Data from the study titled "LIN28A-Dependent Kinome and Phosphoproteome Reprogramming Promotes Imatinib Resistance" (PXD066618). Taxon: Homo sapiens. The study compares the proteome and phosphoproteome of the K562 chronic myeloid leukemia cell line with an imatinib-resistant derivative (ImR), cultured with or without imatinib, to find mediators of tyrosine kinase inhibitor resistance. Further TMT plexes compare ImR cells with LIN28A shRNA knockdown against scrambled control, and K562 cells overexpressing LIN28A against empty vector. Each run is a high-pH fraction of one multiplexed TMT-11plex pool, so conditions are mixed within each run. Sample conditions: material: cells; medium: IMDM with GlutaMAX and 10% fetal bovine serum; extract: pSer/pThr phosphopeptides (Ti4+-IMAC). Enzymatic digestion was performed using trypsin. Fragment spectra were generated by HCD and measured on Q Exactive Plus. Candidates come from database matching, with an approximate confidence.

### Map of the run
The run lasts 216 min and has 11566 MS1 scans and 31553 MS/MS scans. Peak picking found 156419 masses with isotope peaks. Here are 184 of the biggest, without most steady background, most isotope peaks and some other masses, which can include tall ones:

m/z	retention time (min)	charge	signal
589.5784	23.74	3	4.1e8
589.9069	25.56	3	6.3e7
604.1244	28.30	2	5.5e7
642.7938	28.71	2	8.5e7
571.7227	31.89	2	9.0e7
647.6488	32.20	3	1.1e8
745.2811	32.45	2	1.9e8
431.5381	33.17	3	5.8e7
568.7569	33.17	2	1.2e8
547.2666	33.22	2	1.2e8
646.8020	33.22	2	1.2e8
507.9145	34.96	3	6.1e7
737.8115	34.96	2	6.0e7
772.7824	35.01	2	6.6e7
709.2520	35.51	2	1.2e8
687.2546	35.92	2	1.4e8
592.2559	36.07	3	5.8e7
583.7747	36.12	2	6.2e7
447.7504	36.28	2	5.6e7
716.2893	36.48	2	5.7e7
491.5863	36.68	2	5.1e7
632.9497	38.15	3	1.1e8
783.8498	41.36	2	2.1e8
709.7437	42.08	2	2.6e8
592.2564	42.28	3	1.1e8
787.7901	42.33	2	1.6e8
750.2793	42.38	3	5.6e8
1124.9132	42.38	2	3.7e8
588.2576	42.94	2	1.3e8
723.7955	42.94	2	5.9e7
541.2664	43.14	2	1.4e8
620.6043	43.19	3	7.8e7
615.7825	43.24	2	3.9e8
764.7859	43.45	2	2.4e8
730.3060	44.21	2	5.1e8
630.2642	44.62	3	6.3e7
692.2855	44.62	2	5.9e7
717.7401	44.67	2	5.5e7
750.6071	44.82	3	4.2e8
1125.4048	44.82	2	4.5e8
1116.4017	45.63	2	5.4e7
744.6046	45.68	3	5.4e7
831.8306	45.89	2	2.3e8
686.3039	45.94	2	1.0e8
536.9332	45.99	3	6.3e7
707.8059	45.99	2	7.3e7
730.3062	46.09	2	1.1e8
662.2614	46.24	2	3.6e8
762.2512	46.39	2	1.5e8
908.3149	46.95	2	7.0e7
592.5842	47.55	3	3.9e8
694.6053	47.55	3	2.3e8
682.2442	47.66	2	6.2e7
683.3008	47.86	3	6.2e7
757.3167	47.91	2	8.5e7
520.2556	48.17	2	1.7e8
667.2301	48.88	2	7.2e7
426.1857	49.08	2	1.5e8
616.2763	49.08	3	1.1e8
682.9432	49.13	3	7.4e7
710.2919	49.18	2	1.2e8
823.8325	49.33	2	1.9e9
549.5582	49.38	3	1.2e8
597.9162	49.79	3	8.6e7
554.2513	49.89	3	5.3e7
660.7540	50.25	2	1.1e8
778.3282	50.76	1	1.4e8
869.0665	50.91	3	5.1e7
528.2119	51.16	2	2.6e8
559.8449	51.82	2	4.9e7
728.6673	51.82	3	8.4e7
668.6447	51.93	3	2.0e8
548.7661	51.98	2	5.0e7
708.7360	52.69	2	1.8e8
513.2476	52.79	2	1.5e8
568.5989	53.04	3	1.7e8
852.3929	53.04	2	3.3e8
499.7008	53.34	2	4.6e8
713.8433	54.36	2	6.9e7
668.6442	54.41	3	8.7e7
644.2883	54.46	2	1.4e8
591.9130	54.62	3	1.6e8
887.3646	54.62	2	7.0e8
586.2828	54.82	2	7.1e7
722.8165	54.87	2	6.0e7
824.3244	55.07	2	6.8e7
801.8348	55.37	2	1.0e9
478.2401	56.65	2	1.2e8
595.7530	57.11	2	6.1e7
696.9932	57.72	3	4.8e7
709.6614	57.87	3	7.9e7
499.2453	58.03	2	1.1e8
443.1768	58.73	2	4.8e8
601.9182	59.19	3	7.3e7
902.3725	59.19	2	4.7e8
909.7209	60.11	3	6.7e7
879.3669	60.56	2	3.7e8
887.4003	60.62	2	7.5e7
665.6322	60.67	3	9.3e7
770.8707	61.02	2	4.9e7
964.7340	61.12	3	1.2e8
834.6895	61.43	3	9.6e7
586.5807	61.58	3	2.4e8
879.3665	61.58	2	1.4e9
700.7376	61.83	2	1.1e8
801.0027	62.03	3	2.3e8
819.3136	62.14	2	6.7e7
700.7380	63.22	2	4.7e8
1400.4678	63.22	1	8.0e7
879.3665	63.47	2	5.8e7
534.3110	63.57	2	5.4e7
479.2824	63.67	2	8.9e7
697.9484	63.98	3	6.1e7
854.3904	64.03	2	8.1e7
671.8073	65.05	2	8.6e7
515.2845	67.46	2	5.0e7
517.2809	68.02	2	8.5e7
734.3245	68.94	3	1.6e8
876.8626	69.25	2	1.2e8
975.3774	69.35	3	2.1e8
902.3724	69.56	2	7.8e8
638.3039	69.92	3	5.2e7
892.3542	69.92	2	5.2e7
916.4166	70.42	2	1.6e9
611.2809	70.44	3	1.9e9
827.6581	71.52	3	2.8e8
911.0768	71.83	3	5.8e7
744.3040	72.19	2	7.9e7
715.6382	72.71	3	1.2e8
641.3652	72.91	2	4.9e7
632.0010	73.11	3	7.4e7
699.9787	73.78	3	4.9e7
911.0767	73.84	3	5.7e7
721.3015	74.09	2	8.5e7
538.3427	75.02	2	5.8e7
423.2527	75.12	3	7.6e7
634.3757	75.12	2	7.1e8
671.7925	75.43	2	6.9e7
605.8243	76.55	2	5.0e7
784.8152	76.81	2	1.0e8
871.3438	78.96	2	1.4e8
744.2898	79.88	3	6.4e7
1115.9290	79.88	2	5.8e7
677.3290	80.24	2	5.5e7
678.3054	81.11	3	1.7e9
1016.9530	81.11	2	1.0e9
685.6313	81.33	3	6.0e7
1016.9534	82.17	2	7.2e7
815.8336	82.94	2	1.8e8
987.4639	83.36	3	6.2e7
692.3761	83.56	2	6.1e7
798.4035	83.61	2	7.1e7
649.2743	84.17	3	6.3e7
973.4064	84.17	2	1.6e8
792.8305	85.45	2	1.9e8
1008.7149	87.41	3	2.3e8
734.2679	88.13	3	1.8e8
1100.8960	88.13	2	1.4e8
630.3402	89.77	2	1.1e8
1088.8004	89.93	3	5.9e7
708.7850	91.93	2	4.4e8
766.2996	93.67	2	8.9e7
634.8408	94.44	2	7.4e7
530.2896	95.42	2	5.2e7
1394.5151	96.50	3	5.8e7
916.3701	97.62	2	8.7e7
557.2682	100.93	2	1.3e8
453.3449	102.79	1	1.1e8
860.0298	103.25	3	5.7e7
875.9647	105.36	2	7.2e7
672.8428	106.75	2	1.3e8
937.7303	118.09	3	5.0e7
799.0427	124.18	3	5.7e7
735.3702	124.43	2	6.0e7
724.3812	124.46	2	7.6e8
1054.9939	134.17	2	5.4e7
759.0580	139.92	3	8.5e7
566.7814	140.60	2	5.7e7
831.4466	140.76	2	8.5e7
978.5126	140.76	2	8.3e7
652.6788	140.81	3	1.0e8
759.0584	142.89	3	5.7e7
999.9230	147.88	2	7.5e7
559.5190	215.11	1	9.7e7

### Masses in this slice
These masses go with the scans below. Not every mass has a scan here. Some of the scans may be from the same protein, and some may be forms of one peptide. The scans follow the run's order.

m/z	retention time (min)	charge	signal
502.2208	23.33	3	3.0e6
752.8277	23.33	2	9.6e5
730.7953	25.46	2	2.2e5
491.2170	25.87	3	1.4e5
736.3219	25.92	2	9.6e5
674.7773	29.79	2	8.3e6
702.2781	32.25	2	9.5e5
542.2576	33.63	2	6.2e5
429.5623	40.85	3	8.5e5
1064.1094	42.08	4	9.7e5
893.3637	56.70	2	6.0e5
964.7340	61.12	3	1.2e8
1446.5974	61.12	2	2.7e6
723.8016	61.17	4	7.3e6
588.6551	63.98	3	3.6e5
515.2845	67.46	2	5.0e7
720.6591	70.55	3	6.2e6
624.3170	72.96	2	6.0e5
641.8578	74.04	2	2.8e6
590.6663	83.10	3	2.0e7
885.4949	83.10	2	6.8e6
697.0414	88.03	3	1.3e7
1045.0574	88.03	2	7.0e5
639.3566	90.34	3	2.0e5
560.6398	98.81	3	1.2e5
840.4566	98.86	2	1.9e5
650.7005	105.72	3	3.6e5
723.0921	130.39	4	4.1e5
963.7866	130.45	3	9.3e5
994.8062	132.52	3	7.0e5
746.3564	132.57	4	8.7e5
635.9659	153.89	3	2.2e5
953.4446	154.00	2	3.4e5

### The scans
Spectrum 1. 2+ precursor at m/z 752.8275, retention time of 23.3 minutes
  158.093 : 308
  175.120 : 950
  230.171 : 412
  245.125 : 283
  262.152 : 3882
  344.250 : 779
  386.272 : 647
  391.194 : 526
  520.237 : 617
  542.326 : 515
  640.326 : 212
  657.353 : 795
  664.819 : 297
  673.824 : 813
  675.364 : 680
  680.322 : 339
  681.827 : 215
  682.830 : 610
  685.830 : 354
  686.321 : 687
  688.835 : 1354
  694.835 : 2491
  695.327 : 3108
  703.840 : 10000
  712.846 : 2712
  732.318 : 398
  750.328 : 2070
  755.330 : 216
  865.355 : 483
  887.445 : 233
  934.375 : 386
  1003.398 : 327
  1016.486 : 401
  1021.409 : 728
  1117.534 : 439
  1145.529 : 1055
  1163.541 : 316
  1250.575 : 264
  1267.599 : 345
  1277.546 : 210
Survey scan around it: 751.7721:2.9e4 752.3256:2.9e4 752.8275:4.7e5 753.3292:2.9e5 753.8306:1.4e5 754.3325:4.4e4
Matches: {"[TMT6plex]-RSS[Phospho]DTEEESR": "85%", "[TMT6plex]-RS[Phospho]SDTEEESR": "15%"}
From: Serine/Arginine-related protein 53 (RSRC1, Q96IZ7)
Ions assigned, assuming the first:
158.093 → y1-NH3
175.120 → y1
230.171 → tag ion
245.125 → y2-NH3
262.152 → y2
386.272 → b1
391.194 → y3
520.237 → y4
542.326 → b3-H3PO4
657.353 → b4-H3PO4
703.840 → precursor-H3PO4^2+
732.318 → y6-H2O
750.328 → y6
755.330 → b4
865.355 → y7
887.445 → b6-H3PO4
934.375 → y8-H3PO4
1016.486 → b7-H3PO4
1021.409 → y9-H3PO4
1145.529 → b8-H3PO4

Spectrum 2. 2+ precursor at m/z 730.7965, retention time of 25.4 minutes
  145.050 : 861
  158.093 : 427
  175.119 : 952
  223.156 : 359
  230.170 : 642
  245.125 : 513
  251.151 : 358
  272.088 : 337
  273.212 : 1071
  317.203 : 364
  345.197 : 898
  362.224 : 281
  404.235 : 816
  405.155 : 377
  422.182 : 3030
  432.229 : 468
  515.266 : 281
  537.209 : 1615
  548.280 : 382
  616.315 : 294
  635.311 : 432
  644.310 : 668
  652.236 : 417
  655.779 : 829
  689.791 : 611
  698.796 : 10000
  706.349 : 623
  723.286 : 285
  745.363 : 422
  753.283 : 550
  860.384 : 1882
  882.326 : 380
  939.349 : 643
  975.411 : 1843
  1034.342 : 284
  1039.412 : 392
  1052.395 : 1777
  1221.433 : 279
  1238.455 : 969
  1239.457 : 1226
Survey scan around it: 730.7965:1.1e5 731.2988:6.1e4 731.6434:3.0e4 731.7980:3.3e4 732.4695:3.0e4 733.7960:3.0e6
Matches: {"[TMT6plex]-DSM[Oxidation]ETDDC[Carbamidomethyl]SR": "99%"}
From: Nucleoporin NUP188 (NUP188, Q5SRE5)
Ions assigned:
158.093 → y1-NH3
175.119 → y1
230.170 → tag ion
245.125 → y2-NH3
317.203 → a1
345.197 → b1
404.235 → a2
405.155 → y3-NH3
422.182 → y3
432.229 → b2
515.266 → b3-CH4SO
537.209 → y4
644.310 → b4-CH4SO
652.236 → y5
698.796 → precursor-CH4SO^2+
753.283 → y6
860.384 → b6-CH4SO
882.326 → y7
975.411 → b7-CH4SO
1039.412 → b7
1052.395 → y9-CH4SO

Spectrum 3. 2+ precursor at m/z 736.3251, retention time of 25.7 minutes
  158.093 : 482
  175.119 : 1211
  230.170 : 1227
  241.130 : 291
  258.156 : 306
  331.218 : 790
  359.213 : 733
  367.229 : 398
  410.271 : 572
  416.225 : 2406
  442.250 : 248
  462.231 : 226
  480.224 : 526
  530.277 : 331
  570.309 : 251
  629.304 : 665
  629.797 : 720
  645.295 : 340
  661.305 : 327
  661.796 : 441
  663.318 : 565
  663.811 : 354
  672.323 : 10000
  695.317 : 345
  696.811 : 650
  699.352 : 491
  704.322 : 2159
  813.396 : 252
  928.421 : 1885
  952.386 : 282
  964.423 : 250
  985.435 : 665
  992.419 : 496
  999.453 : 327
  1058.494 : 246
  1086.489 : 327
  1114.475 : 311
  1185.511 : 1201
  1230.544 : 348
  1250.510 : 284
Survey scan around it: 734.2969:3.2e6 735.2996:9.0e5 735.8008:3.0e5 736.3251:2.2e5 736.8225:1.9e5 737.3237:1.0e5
Matches: {"[TMT6plex]-EM[Oxidation]QENDASM[Oxidation]R": "90%"}
From: Cytochrome b-c1 complex subunit 1, mitochondrial (UQCRC1, P31930)
Ions assigned:
158.093 → y1-NH3
175.119 → y1
230.170 → tag ion
258.156 → y2-CH4SO
331.218 → a1
359.213 → b1
416.225 → y4-CH4SO
442.250 → b2-CH4SO
480.224 → y4
570.309 → b3-CH4SO
645.295 → y6-CH4SO
699.352 → b4-CH4SO
704.322 → precursor-CH4SO^2+
813.396 → b5-CH4SO
928.421 → b6-CH4SO
964.423 → a6
992.419 → b6
999.453 → b7-CH4SO
1086.489 → b8-CH4SO

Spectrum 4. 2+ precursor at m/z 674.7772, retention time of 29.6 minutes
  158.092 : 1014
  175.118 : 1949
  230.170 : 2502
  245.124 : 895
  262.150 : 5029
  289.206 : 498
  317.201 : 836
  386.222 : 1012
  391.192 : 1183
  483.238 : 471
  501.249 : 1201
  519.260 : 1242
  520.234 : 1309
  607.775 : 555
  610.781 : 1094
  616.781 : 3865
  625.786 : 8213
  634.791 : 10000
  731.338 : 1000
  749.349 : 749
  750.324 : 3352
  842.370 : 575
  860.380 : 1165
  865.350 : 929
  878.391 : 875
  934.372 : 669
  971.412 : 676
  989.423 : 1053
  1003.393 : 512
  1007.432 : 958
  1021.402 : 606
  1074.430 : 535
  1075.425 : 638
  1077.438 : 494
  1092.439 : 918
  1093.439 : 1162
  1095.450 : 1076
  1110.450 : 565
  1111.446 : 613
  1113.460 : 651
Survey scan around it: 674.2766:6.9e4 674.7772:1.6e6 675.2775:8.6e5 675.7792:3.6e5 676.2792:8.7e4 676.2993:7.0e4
Relative to scan 1, this peptide measures about 156.10 Da lighter. Recurring here: scan 1's y1, y2, y3, y4, y6 and y7.
Matches: {"[TMT6plex]-SS[Phospho]DTEEESR": "98%"}
From: Serine/Arginine-related protein 53 (RSRC1, Q96IZ7)
Ions assigned:
158.092 → y1-NH3
175.118 → y1
230.170 → tag ion
245.124 → y2-NH3
262.150 → y2
289.206 → a1
317.201 → b1
386.222 → b2-H3PO4
391.192 → y3
501.249 → b3-H3PO4
520.234 → y4
625.786 → precursor-H3PO4^2+
731.338 → b5-H3PO4
750.324 → y6
860.380 → b6-H3PO4
865.350 → y7
934.372 → y8-H3PO4
989.423 → b7-H3PO4

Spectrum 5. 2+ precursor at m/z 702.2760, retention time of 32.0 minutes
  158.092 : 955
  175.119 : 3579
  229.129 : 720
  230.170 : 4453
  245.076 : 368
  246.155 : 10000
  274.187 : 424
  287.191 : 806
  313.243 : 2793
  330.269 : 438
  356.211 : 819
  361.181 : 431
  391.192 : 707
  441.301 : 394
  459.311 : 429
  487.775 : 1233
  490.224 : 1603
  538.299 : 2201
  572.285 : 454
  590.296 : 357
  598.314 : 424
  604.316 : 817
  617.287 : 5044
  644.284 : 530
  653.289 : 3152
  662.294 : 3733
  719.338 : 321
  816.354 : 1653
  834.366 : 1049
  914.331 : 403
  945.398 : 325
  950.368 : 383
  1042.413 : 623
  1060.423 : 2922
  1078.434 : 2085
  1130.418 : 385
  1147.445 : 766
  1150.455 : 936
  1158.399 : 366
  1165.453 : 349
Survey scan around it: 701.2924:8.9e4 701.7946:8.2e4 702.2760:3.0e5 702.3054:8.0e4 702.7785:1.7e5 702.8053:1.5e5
Matches: {"[TMT6plex]-GS[Phospho]SEEDEDAR": "90%"}
From: LEM domain-containing protein 2 (LEMD2, Q8NC56)
Ions assigned:
158.092 → y1-NH3
175.119 → y1
229.129 → y2-NH3
230.170 → tag ion
245.076 → internal ED
246.155 → y2
287.191 → b1
356.211 → b2-H3PO4
361.181 → y3
490.224 → y4
572.285 → b4-H3PO4
653.289 → precursor-H3PO4^2+
816.354 → b6-H3PO4
914.331 → b6
945.398 → b7-H3PO4
950.368 → y8
1060.423 → b8-H3PO4
1158.399 → b8

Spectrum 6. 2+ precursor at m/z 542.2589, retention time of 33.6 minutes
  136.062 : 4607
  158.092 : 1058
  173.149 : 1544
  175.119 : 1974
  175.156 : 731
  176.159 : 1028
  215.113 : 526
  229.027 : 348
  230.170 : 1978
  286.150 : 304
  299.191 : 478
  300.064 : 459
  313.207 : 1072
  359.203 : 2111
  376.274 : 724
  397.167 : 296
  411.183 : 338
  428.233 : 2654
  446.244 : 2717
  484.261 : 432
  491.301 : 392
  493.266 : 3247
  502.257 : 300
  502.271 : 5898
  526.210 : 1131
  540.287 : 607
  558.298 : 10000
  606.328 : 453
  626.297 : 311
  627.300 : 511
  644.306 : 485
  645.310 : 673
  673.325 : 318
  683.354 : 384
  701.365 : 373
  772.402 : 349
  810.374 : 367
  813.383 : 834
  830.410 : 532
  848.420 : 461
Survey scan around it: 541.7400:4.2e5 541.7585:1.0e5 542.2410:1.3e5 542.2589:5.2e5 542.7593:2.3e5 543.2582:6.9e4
Matches: {"[TMT6plex]-T[Phospho]DPSAAGR": "90%"}
From: E1A-binding protein p400 (EP400, Q96L91)
Ions assigned:
158.092 → y1-NH3
175.119 → y1
215.113 → y2-NH3
230.170 → tag ion
286.150 → y3-NH3
411.183 → b1
428.233 → b2-H3PO4
493.266 → precursor-H3PO4^2+
526.210 → b2
540.287 → y6-H2O
558.298 → y6
673.325 → y7
683.354 → b5-H3PO4

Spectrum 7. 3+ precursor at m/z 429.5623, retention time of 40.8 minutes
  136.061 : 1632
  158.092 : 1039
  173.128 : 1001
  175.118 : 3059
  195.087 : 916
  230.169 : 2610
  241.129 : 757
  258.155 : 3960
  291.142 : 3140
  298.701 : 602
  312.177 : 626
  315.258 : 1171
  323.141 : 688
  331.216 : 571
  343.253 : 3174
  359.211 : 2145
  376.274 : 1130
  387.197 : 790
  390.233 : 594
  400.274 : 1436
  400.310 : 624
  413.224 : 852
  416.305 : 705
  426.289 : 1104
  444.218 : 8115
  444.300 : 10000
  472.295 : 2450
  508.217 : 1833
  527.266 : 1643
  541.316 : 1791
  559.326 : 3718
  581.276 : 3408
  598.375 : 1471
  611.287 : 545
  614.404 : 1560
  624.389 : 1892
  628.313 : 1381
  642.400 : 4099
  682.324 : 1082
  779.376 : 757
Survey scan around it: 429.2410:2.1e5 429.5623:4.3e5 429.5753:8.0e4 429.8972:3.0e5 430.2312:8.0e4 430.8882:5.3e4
Matches: {"[TMT6plex]-LTPTHGEM[Oxidation]R": "99%"}
From: ATP-binding cassette sub-family F member 1 (ABCF1, Q8NE71)
Ions assigned:
158.092 → y1-NH3
175.118 → y1
230.169 → tag ion
258.155 → y2-CH4SO
291.142 → y5-CH4SO^2+
315.258 → a1
323.141 → y5^2+
343.253 → b1
387.197 → y3-CH4SO
390.233 → b5^2+
416.305 → a2
426.289 → b2-H2O
444.218 → y4-CH4SO
444.300 → b2
508.217 → y4
581.276 → y5-CH4SO
614.404 → a4
624.389 → b4-H2O
642.400 → b4
682.324 → y6-CH4SO
779.376 → y7-CH4SO

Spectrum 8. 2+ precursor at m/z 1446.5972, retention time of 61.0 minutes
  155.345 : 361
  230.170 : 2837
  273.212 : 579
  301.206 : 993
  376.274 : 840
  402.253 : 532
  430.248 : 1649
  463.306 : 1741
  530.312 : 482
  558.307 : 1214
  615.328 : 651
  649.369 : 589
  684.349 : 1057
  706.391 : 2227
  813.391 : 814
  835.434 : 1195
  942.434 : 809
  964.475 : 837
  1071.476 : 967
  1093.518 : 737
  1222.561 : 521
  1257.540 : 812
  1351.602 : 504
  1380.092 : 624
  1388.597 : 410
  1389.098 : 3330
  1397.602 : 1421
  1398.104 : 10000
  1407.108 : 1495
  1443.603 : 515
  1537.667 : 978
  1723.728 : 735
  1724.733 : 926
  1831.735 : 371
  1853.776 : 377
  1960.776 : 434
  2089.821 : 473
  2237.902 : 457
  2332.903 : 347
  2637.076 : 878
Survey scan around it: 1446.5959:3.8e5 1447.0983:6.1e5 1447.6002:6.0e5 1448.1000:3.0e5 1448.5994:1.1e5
Matches: {"[TMT6plex]-AEQGS[Phospho]EEEGEGEEEEEEGGESK[TMT6plex]": "99%"}
From: ATP-binding cassette sub-family F member 1 (ABCF1, Q8NE71)
Ions assigned:
230.170 → tag ion
273.212 → a1
301.206 → b1
376.274 → y1
402.253 → a2
430.248 → b2
463.306 → y2
530.312 → a3
558.307 → b3
615.328 → b4
649.369 → y4
684.349 → b5-H3PO4
706.391 → y5
813.391 → b6-H3PO4
835.434 → y6
942.434 → b7-H3PO4
964.475 → y7
1071.476 → b8-H3PO4
1093.518 → y8
1222.561 → y9
1257.540 → b10-H3PO4
1351.602 → y10
1397.602 → precursor-H3PO4^2+
1443.603 → b12-H3PO4
1537.667 → y12
1723.728 → y14
1724.733 → y14 13C

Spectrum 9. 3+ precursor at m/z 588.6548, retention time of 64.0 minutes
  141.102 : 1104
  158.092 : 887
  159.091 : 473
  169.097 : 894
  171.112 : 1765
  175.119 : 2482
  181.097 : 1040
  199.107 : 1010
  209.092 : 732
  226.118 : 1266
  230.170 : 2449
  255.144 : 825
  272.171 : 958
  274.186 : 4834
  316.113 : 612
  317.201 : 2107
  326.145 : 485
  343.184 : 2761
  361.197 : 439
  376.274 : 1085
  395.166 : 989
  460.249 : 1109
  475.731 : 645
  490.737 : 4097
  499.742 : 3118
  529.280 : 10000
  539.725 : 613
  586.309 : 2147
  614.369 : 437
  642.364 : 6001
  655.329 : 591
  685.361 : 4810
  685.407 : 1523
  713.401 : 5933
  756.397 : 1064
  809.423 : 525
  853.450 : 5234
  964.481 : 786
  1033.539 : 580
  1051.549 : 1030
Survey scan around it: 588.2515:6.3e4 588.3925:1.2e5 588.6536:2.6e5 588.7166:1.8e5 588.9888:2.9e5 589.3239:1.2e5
Matches: {"[TMT6plex]-SPDLAPTPAPQSTPR": "99%"}
From: Eukaryotic translation initiation factor 2A (EIF2A, Q9BY44)
Ions assigned:
141.102 → internal AP-CO
158.092 → y1-NH3
169.097 → internal AP
171.112 → internal PT-CO
175.119 → y1
181.097 → internal PT-H2O
199.107 → internal PT
226.118 → internal PQ
230.170 → tag ion
255.144 → y2-NH3
272.171 → y2
317.201 → b1
343.184 → y6^2+
460.249 → y4
529.280 → b3
614.369 → a4
642.364 → b4
685.361 → y6
685.407 → a5
713.401 → b5
756.397 → y7
853.450 → y8
1033.539 → y10-H2O
1051.549 → y10

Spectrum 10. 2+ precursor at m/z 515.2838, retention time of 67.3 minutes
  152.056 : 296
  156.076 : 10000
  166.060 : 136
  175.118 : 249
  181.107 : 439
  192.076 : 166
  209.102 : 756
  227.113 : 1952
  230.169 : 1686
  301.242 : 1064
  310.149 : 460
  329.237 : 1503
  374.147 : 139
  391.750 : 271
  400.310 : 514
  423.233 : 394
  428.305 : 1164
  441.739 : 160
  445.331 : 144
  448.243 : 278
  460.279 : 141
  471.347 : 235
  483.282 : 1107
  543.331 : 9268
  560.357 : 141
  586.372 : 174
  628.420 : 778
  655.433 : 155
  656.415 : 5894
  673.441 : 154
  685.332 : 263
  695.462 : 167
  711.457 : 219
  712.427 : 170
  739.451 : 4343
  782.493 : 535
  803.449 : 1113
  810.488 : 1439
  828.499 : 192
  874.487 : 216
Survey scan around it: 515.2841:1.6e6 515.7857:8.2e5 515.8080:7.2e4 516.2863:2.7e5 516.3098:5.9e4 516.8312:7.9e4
Matches: {"[TMT6plex]-VVDLM[Oxidation]AH": "99%"}
From: Glyceraldehyde-3-phosphate dehydrogenase (GAPDH, P04406)
Ions assigned:
156.076 → y1
209.102 → y2-H2O
227.113 → y2
230.169 → tag ion
301.242 → a1
310.149 → y3-CH4SO
329.237 → b1
374.147 → y3
400.310 → a2
423.233 → y4-CH4SO
428.305 → b2
483.282 → precursor-CH4SO^2+
543.331 → b3
628.420 → a4
656.415 → b4
739.451 → b5-CH4SO
803.449 → b5
810.488 → b6-CH4SO
874.487 → b6

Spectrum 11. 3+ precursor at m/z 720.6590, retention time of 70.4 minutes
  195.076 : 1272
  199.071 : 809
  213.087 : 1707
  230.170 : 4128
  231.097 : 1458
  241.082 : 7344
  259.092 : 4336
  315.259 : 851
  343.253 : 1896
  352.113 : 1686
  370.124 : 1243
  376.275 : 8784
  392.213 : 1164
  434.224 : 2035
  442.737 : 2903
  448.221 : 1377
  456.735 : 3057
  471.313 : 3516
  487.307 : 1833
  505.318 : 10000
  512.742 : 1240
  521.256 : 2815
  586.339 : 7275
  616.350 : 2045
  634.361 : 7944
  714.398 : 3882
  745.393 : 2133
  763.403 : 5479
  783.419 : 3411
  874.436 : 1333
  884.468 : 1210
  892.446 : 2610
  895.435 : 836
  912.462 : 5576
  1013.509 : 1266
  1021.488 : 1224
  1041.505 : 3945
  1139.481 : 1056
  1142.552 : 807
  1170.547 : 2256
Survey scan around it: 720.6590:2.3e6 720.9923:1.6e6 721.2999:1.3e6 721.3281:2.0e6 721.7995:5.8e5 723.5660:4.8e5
Matches: {"[TMT6plex]-IQDQS[Phospho]EEEEEEEK[TMT6plex]": "99%"}
From: ATP-binding cassette sub-family F member 1 (ABCF1, Q8NE71)
Ions assigned:
230.170 → tag ion
231.097 → internal EE-CO
241.082 → internal EE-H2O
259.092 → internal EE
315.259 → a1
343.253 → b1
376.275 → y1
471.313 → b2
487.307 → y2-H2O
505.318 → y2
586.339 → b3
616.350 → y3-H2O
634.361 → y3
714.398 → b4
745.393 → y4-H2O
763.403 → y4
783.419 → b5-H3PO4
874.436 → y5-H2O
892.446 → y5
912.462 → b6-H3PO4
1021.488 → y6
1041.505 → b7-H3PO4
1139.481 → b7
1170.547 → b8-H3PO4

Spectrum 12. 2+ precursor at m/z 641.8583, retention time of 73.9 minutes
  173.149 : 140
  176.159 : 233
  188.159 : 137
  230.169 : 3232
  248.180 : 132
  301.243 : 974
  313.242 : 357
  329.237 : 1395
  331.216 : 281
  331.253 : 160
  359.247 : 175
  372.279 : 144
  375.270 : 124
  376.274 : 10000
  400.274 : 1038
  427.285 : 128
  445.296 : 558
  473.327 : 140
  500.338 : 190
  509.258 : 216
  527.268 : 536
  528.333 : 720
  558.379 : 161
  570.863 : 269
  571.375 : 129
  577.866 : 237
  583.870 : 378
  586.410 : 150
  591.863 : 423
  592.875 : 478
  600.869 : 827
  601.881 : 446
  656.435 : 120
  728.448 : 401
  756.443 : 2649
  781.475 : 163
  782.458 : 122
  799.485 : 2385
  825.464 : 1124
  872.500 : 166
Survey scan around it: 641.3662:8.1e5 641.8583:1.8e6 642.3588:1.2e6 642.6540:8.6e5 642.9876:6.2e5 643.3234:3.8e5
Matches: {"[TMT6plex]-VAQDLC[Trioxidation]K[TMT6plex]": "90%"}
From: Electron transfer flavoprotein subunit alpha, mitochondrial (ETFA, P13804)
Ions assigned:
230.169 → tag ion
301.243 → a1
329.237 → b1
359.247 → y1-NH3
372.279 → a2
376.274 → y1
400.274 → b2
500.338 → a3
509.258 → y2-H2O
527.268 → y2
528.333 → b3
728.448 → a5
756.443 → b5

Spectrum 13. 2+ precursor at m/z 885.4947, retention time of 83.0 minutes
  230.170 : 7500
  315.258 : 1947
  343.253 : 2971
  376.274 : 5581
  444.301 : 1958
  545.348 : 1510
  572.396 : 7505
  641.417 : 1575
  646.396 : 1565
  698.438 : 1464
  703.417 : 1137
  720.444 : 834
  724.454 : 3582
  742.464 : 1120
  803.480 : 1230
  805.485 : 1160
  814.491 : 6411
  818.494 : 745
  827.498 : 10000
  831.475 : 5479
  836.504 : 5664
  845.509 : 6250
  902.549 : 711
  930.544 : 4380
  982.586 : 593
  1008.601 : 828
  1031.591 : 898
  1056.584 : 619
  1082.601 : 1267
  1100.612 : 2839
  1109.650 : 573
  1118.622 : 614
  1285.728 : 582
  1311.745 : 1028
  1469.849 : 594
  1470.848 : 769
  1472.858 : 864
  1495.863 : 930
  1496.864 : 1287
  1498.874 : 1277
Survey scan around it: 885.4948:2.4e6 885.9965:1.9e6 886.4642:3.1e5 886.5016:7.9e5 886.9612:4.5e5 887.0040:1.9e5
Matches: {"[TMT6plex]-LTTTGQVTS[Phospho]PVK[TMT6plex]": "99%"}
From: DNA ligase 3 (LIG3, P49916)
Ions assigned:
230.170 → tag ion
315.258 → a1
343.253 → b1
376.274 → y1
444.301 → b2
545.348 → b3
572.396 → y3
641.417 → y4-H3PO4
646.396 → b4
703.417 → b5
742.464 → y5-H3PO4
803.480 → a6
831.475 → b6
836.504 → precursor-H3PO4^2+
902.549 → a7
930.544 → b7
1031.591 → b8
1100.612 → b9-H3PO4

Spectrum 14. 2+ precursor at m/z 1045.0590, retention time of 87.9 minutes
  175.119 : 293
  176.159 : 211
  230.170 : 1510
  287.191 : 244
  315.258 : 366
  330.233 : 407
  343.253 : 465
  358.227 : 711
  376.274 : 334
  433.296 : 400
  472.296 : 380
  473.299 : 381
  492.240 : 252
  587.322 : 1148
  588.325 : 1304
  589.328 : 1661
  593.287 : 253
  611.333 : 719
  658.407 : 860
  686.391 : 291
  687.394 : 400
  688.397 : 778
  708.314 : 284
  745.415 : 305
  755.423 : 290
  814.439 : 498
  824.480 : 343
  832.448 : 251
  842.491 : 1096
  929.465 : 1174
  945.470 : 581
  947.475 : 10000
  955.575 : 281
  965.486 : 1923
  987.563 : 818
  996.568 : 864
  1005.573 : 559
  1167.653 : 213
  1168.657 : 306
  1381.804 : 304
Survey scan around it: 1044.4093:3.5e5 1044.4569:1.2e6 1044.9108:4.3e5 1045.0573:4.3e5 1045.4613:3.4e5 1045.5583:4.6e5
Matches: {"[TMT6plex]-GAPSS[Phospho]PATGVLPSPQGK[TMT6plex]": "70%", "[TMT6plex]-GAPS[Phospho]SPATGVLPSPQGK[TMT6plex]": "15%", "[TMT6plex]-GAPSSPAT[Phospho]GVLPSPQGK[TMT6plex]": "10%"}
From: Nucleoporin NUP188 (NUP188, Q5SRE5)
Ions assigned, assuming the first:
230.170 → tag ion
287.191 → b1
330.233 → a2
358.227 → b2
376.274 → y1
433.296 → y2
611.333 → b5-H3PO4
658.407 → y4
824.480 → y6-H2O
842.491 → y6
955.575 → y7

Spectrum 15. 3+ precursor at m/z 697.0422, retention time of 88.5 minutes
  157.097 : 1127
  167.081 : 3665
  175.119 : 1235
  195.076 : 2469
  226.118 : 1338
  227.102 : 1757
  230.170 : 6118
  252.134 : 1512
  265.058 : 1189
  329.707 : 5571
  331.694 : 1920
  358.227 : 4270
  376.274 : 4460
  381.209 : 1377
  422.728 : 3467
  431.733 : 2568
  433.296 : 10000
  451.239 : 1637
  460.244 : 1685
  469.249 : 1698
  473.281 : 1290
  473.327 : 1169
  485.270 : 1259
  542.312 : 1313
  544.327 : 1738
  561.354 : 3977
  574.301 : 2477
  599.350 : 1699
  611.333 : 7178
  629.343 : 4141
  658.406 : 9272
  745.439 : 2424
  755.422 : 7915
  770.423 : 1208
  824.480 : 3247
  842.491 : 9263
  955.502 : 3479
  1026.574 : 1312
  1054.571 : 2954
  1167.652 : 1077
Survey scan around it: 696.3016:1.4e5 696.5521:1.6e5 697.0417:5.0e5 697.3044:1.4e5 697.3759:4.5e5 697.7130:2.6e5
Matches: {"[TMT6plex]-GAPSSPAT[Phospho]GVLPSPQGK[TMT6plex]": "55%", "[TMT6plex]-GAPSSPATGVLPS[Phospho]PQGK[TMT6plex]": "35%", "[TMT6plex]-GAPSS[Phospho]PATGVLPSPQGK[TMT6plex]": "5%"}
From: Nucleoporin NUP188 (NUP188, Q5SRE5)
Ions assigned, assuming the first:
157.097 → internal GV
226.118 → internal PQ
230.170 → tag ion
329.707 → y4^2+
358.227 → b2
376.274 → y1
433.296 → y2
542.312 → b4
544.327 → y3-NH3
561.354 → y3
611.333 → b5-H2O
629.343 → b5
658.406 → y4
745.439 → y5
824.480 → y6-H2O
842.491 → y6

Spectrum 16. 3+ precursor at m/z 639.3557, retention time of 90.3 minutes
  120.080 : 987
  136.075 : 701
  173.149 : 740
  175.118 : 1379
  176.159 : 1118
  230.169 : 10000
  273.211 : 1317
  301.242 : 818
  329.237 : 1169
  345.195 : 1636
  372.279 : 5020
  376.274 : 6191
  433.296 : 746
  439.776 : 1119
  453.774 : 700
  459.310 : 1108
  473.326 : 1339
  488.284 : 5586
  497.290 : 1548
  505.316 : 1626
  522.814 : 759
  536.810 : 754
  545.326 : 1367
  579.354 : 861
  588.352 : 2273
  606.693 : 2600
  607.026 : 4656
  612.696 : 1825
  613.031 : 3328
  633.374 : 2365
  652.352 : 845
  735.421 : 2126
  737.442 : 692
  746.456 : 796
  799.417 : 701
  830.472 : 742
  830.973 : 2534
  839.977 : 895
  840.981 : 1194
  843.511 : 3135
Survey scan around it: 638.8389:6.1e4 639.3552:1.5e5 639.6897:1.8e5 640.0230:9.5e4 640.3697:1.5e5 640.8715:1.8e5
Matches: {"[TMT6plex]-DGK[TMT6plex]FS[Phospho]PIQEK[TMT6plex]": "98%"}
From: Mitotic checkpoint serine/threonine-protein kinase BUB1 (BUB1, O43683)
Ions assigned:
120.080 → imm(F)
230.169 → tag ion
345.195 → b1
376.274 → y1
453.774 → b4^2+
488.284 → y2-NH3
505.316 → y2
536.810 → b6-H3PO4^2+
606.693 → precursor-H3PO4^3+
607.026 → precursor-H3PO4^3+ 13C
633.374 → y3
737.442 → y9-H3PO4^2+
746.456 → y4
843.511 → y5

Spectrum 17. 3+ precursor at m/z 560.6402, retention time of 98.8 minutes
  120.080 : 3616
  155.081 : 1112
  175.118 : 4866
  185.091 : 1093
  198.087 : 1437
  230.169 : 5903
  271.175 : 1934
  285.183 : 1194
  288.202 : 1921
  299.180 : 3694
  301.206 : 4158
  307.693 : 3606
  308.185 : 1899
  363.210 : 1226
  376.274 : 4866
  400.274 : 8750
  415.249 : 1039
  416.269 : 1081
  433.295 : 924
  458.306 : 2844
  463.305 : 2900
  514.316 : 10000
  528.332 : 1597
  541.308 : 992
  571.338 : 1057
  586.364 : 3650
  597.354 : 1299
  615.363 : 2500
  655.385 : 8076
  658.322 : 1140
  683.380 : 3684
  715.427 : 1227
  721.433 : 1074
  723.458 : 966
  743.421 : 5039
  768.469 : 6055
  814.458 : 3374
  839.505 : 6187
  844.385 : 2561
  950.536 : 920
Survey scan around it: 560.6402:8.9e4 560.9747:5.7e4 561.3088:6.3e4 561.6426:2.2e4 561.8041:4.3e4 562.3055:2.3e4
Matches: {"[TMT6plex]-AVNTQALS[Phospho]GAGILR": "99%"}
From: Sorting nexin-2 (SNX2, O60749)
Ions assigned:
175.118 → y1
230.169 → tag ion
271.175 → y2-NH3
288.202 → y2
301.206 → b1
400.274 → b2
458.306 → y4
514.316 → b3
586.364 → y6
597.354 → b4-H2O
615.363 → b4
655.385 → y7-H3PO4
715.427 → a5
743.421 → b5
768.469 → y8-H3PO4
814.458 → b6
839.505 → y9-H3PO4

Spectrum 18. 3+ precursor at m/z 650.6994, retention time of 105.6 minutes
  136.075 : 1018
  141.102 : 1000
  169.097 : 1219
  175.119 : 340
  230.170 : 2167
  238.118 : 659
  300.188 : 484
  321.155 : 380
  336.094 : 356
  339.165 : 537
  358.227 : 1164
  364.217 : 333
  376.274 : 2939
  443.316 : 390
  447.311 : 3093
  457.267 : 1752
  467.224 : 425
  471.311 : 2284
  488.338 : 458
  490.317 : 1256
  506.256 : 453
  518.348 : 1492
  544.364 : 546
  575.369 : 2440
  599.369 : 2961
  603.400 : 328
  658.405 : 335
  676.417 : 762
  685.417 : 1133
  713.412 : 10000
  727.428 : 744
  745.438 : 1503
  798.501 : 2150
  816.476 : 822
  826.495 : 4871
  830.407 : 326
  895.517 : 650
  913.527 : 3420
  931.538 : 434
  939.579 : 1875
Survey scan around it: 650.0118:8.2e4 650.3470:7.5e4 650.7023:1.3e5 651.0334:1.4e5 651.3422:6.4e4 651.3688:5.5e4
Matches: {"[TMT6plex]-GALQNIIPAS[Phospho]TGAAK[TMT6plex]": "95%"}
From: Glyceraldehyde-3-phosphate dehydrogenase (GAPDH, P04406)
Ions assigned:
141.102 → internal PA-CO
169.097 → internal PA
230.170 → tag ion
336.094 → internal PAS[Phospho]
358.227 → b2
376.274 → y1
443.316 → a3
447.311 → y2
457.267 → y8-H3PO4^2+
471.311 → b3
506.256 → y8^2+
518.348 → y3
575.369 → y4
599.369 → b4
658.405 → y5-H2O
676.417 → y5
685.417 → a5
713.412 → b5
745.438 → y6-H3PO4
798.501 → a6
816.476 → y7-H3PO4
826.495 → b6
913.527 → y8-H3PO4
939.579 → b7

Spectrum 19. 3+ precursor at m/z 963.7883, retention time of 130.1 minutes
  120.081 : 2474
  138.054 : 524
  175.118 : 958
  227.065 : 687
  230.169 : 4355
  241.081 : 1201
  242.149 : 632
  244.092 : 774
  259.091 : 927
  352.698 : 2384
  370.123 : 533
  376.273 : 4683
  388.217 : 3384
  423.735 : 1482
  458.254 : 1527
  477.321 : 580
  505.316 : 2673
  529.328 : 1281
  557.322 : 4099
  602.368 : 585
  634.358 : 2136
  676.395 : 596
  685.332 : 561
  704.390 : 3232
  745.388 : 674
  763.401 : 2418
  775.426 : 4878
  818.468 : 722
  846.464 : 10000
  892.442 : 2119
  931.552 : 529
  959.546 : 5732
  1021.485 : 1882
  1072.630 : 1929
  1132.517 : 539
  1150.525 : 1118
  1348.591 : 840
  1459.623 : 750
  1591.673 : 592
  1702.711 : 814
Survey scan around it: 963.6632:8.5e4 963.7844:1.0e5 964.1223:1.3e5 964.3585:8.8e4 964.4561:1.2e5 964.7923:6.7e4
Against scan 11, this peptide measures about 729.39 Da heavier. The peaks in common include scan 11's y1, y2, y3, y4, y5 and y6. Moved by the same mass: that scan's b1 to 1072.630 (b9 here).
Matches: {"[TMT6plex]-GGNVFAALIQDQS[Phospho]EEEEEEEK[TMT6plex]": "99%"}
From: ATP-binding cassette sub-family F member 1 (ABCF1, Q8NE71)
Ions assigned:
120.081 → imm(F)
230.169 → tag ion
241.081 → internal EE-H2O
242.149 → internal IQ
244.092 → internal QD
259.091 → internal EE
376.273 → y1
458.254 → b3
505.316 → y2
529.328 → a4
557.322 → b4
634.358 → y3
676.395 → a5
704.390 → b5
745.388 → y4-H2O
763.401 → y4
775.426 → b6
818.468 → a7
846.464 → b7
892.442 → y5
931.552 → a8
959.546 → b8
1021.485 → y6
1072.630 → b9
1132.517 → y7-H2O
1150.525 → y7
1348.591 → y9-H3PO4
1591.673 → y11-H3PO4

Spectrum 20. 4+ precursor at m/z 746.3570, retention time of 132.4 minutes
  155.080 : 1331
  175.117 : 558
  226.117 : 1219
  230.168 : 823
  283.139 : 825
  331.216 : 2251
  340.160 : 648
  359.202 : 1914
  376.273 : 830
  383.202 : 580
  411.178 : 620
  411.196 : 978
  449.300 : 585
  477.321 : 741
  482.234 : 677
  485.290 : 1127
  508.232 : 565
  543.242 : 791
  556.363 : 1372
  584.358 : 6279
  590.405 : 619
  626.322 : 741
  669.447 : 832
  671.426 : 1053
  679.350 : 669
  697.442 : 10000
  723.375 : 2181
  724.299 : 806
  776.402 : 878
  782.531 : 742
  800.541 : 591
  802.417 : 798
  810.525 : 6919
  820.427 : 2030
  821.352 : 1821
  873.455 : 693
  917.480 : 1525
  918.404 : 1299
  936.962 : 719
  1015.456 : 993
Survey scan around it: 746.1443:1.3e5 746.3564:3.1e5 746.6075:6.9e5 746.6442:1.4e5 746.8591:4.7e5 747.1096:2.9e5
Matches: {"[TMT6plex]-TPGVLLPGAGGAAGFGM[Oxidation]TS[Phospho]PPPPTS[Phospho]PSR": "70%", "[TMT6plex]-TPGVLLPGAGGAAGFGM[Oxidation]T[Phospho]SPPPPTS[Phospho]PSR": "10%", "[TMT6plex]-TPGVLLPGAGGAAGFGM[Oxidation]TS[Phospho]PPPPT[Phospho]SPSR": "5%"}
From: E1A-binding protein p400 (EP400, Q96L91) (or a close relative)
Ions assigned, assuming the first:
155.080 → internal PG
175.117 → y1
226.117 → internal PGA
230.168 → tag ion
283.139 → internal PGAG
331.216 → b1
340.160 → internal PGAGG
359.202 → y3
411.178 → y7^2+
411.196 → internal PGAGGA
485.290 → b3
508.232 → y9^2+
556.363 → a4
584.358 → b4
626.322 → y6-H3PO4
669.447 → a5
697.442 → b5
723.375 → y7-H3PO4
724.299 → y6
782.531 → a6
810.525 → b6
820.427 → y8-H3PO4
821.352 → y7
917.480 → y9-H3PO4
918.404 → y8
1015.456 → y9

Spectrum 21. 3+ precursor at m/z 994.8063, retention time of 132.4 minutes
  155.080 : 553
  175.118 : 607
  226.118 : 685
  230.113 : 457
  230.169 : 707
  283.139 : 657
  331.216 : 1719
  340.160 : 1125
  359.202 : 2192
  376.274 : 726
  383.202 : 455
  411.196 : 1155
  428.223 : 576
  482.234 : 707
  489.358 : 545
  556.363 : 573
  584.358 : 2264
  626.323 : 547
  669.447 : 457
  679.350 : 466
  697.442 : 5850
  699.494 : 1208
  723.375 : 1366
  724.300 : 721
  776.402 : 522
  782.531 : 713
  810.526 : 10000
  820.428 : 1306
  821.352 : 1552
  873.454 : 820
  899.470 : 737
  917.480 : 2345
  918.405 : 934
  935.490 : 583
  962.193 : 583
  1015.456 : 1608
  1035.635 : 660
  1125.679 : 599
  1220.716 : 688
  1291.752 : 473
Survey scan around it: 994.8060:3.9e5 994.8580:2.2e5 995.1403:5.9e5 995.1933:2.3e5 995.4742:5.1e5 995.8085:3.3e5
Matches: {"[TMT6plex]-TPGVLLPGAGGAAGFGM[Oxidation]TS[Phospho]PPPPTS[Phospho]PSR": "90%", "[TMT6plex]-TPGVLLPGAGGAAGFGM[Oxidation]T[Phospho]SPPPPTS[Phospho]PSR": "10%"}
From: E1A-binding protein p400 (EP400, Q96L91) (or a close relative)
Ions assigned, assuming the first:
155.080 → internal PG
175.118 → y1
226.118 → internal PGA
230.169 → tag ion
283.139 → internal PGAG
331.216 → b1
340.160 → internal PGAGG
359.202 → y3
411.196 → internal PGAGGA
428.223 → y4-H3PO4
556.363 → a4
584.358 → b4
626.323 → y6-H3PO4
669.447 → a5
697.442 → b5
723.375 → y7-H3PO4
724.300 → y6
782.531 → a6
810.526 → b6
820.428 → y8-H3PO4
821.352 → y7
917.480 → y9-H3PO4
918.405 → y8
1015.456 → y9
1035.635 → b9
1220.716 → b12
1291.752 → b13

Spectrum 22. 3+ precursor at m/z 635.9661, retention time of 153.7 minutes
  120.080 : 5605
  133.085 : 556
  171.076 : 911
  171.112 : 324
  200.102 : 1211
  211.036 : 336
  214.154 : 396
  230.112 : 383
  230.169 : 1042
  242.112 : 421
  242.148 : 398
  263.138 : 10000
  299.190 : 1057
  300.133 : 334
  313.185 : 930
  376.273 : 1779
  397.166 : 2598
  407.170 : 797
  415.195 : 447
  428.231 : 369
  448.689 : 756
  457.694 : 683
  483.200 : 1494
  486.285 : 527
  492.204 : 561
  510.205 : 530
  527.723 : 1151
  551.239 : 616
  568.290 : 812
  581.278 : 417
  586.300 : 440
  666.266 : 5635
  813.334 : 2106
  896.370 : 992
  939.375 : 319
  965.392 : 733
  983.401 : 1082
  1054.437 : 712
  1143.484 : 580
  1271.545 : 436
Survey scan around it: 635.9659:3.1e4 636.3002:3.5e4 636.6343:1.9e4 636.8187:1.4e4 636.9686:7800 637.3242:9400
Matches: {"[TMT6plex]-S[Phospho]PGDFTSAAQLASTPF": "90%"}
From: Mitotic checkpoint serine/threonine-protein kinase BUB1 (BUB1, O43683)
Ions assigned:
120.080 → imm(F)
200.102 → internal AQ
214.154 → internal QL-CO
230.112 → internal SAA
230.169 → tag ion
242.148 → internal QL
263.138 → y2
313.185 → internal AQL
397.166 → b1
551.239 → b3
568.290 → b4-H3PO4
666.266 → b4
813.334 → b5
896.370 → b6-H2O
983.401 → b7-H2O
1054.437 → b8-H2O
1143.484 → b9
1271.545 → b10

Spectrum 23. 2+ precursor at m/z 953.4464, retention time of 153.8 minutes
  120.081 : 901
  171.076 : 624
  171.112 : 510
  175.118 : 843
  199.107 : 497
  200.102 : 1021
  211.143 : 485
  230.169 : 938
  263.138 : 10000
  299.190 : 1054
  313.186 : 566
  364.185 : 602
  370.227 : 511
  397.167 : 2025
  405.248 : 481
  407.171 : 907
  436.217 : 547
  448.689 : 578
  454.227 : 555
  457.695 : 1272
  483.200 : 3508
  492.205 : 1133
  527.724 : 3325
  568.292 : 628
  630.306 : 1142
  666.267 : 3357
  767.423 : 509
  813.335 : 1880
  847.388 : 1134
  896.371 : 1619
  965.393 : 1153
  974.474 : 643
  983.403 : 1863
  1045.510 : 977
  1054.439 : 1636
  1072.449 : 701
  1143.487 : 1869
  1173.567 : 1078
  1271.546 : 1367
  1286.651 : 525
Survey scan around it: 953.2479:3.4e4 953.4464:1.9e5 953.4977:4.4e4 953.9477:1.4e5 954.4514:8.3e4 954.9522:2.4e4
Same neutral mass as scan 22, at another charge and at about the same time. Shared peaks include that scan's b1, b4, b5, b9, b10 and y2.
Matches: {"[TMT6plex]-S[Phospho]PGDFTSAAQLASTPF": "99%"}
From: Mitotic checkpoint serine/threonine-protein kinase BUB1 (BUB1, O43683)
Ions assigned:
120.081 → imm(F)
171.112 → internal TP-CO
199.107 → internal TP
200.102 → internal AQ
230.169 → tag ion
263.138 → y2
313.186 → internal AQL
364.185 → y3
397.167 → b1
568.292 → b4-H3PO4
666.267 → b4
813.335 → b5
896.371 → b6-H2O
974.474 → b8-H3PO4
983.403 → b7-H2O
1045.510 → b9-H3PO4
1054.439 → b8-H2O
1072.449 → b8
1143.487 → b9
1173.567 → b10-H3PO4
1271.546 → b10
1286.651 → b11-H3PO4

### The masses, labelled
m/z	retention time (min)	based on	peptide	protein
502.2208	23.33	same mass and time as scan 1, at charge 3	[TMT6plex]-RSS[Phospho]DTEEESR (site uncertain)	RSRC1
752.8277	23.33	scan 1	[TMT6plex]-RSS[Phospho]DTEEESR (site uncertain)	RSRC1
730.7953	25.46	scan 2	[TMT6plex]-DSM[Oxidation]ETDDC[Carbamidomethyl]SR	NUP188
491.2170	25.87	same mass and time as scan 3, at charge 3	[TMT6plex]-EM[Oxidation]QENDASM[Oxidation]R	UQCRC1
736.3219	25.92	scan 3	[TMT6plex]-EM[Oxidation]QENDASM[Oxidation]R	UQCRC1
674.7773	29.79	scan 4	[TMT6plex]-SS[Phospho]DTEEESR	RSRC1
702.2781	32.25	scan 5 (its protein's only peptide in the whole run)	[TMT6plex]-GS[Phospho]SEEDEDAR	LEMD2 (rests on one peptide)
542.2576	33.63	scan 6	[TMT6plex]-T[Phospho]DPSAAGR	EP400
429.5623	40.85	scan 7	[TMT6plex]-LTPTHGEM[Oxidation]R	ABCF1
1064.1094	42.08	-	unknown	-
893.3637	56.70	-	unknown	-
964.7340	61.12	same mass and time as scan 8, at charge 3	[TMT6plex]-AEQGS[Phospho]EEEGEGEEEEEEGGESK[TMT6plex]	ABCF1
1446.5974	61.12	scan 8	[TMT6plex]-AEQGS[Phospho]EEEGEGEEEEEEGGESK[TMT6plex]	ABCF1
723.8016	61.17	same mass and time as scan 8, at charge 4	[TMT6plex]-AEQGS[Phospho]EEEGEGEEEEEEGGESK[TMT6plex]	ABCF1
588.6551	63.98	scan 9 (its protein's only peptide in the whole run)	[TMT6plex]-SPDLAPTPAPQSTPR	EIF2A (rests on one peptide)
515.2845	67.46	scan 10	[TMT6plex]-VVDLM[Oxidation]AH	GAPDH
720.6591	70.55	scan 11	[TMT6plex]-IQDQS[Phospho]EEEEEEEK[TMT6plex]	ABCF1
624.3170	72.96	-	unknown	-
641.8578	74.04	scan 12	[TMT6plex]-VAQDLC[Trioxidation]K[TMT6plex]	ETFA
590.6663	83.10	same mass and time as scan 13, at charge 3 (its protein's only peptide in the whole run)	[TMT6plex]-LTTTGQVTS[Phospho]PVK[TMT6plex]	LIG3 (rests on one peptide)
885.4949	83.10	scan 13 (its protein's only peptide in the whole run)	[TMT6plex]-LTTTGQVTS[Phospho]PVK[TMT6plex]	LIG3 (rests on one peptide)
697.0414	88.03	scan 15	[TMT6plex]-GAPSSPAT[Phospho]GVLPSPQGK[TMT6plex] (site uncertain)	NUP188
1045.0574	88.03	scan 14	[TMT6plex]-GAPSS[Phospho]PATGVLPSPQGK[TMT6plex] (site uncertain)	NUP188
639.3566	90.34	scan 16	[TMT6plex]-DGK[TMT6plex]FS[Phospho]PIQEK[TMT6plex]	BUB1
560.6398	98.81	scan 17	[TMT6plex]-AVNTQALS[Phospho]GAGILR	SNX2
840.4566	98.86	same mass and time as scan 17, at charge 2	[TMT6plex]-AVNTQALS[Phospho]GAGILR	SNX2
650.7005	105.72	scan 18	[TMT6plex]-GALQNIIPAS[Phospho]TGAAK[TMT6plex]	GAPDH
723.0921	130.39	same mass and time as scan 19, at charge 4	[TMT6plex]-GGNVFAALIQDQS[Phospho]EEEEEEEK[TMT6plex]	ABCF1
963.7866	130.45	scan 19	[TMT6plex]-GGNVFAALIQDQS[Phospho]EEEEEEEK[TMT6plex]	ABCF1
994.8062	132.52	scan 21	[TMT6plex]-TPGVLLPGAGGAAGFGM[Oxidation]TS[Phospho]PPPPTS[Phospho]PSR (site uncertain)	EP400 (or a close relative)
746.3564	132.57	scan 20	[TMT6plex]-TPGVLLPGAGGAAGFGM[Oxidation]TS[Phospho]PPPPTS[Phospho]PSR (site uncertain)	EP400 (or a close relative)
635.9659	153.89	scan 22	[TMT6plex]-S[Phospho]PGDFTSAAQLASTPF	BUB1
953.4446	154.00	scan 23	[TMT6plex]-S[Phospho]PGDFTSAAQLASTPF	BUB1

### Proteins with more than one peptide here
- Scans 1 and 4: 2 peptides of Serine/Arginine-related protein 53 (RSRC1, Q96IZ7). These scans cover residues 4-13 of its 334 residues.
- Scans 2, 14 and 15: 2 peptides of Nucleoporin NUP188 (NUP188, Q5SRE5). These scans cover residues 1263-1272 and 1705-1721 of its 1749 residues.
- Scans 6, 20 and 21: 2 peptides of E1A-binding protein p400 (EP400, Q96L91). These scans cover residues 297-324 and 2294-2301 of its 3159 residues. 1 of the peptides could also come from a close relative.
- Scans 7, 8, 11 and 19: 4 peptides of ATP-binding cassette sub-family F member 1 (ABCF1, Q8NE71). These scans cover residues 128-148, 224-245 and 675-683 of its 845 residues.
- Scans 10 and 18: 2 peptides of Glyceraldehyde-3-phosphate dehydrogenase (GAPDH, P04406). These scans cover residues 201-215 and 324-330 of its 335 residues.
- Scans 16, 22 and 23: 2 peptides of Mitotic checkpoint serine/threonine-protein kinase BUB1 (BUB1, O43683). These scans cover residues 596-611 and 651-660 of its 1085 residues.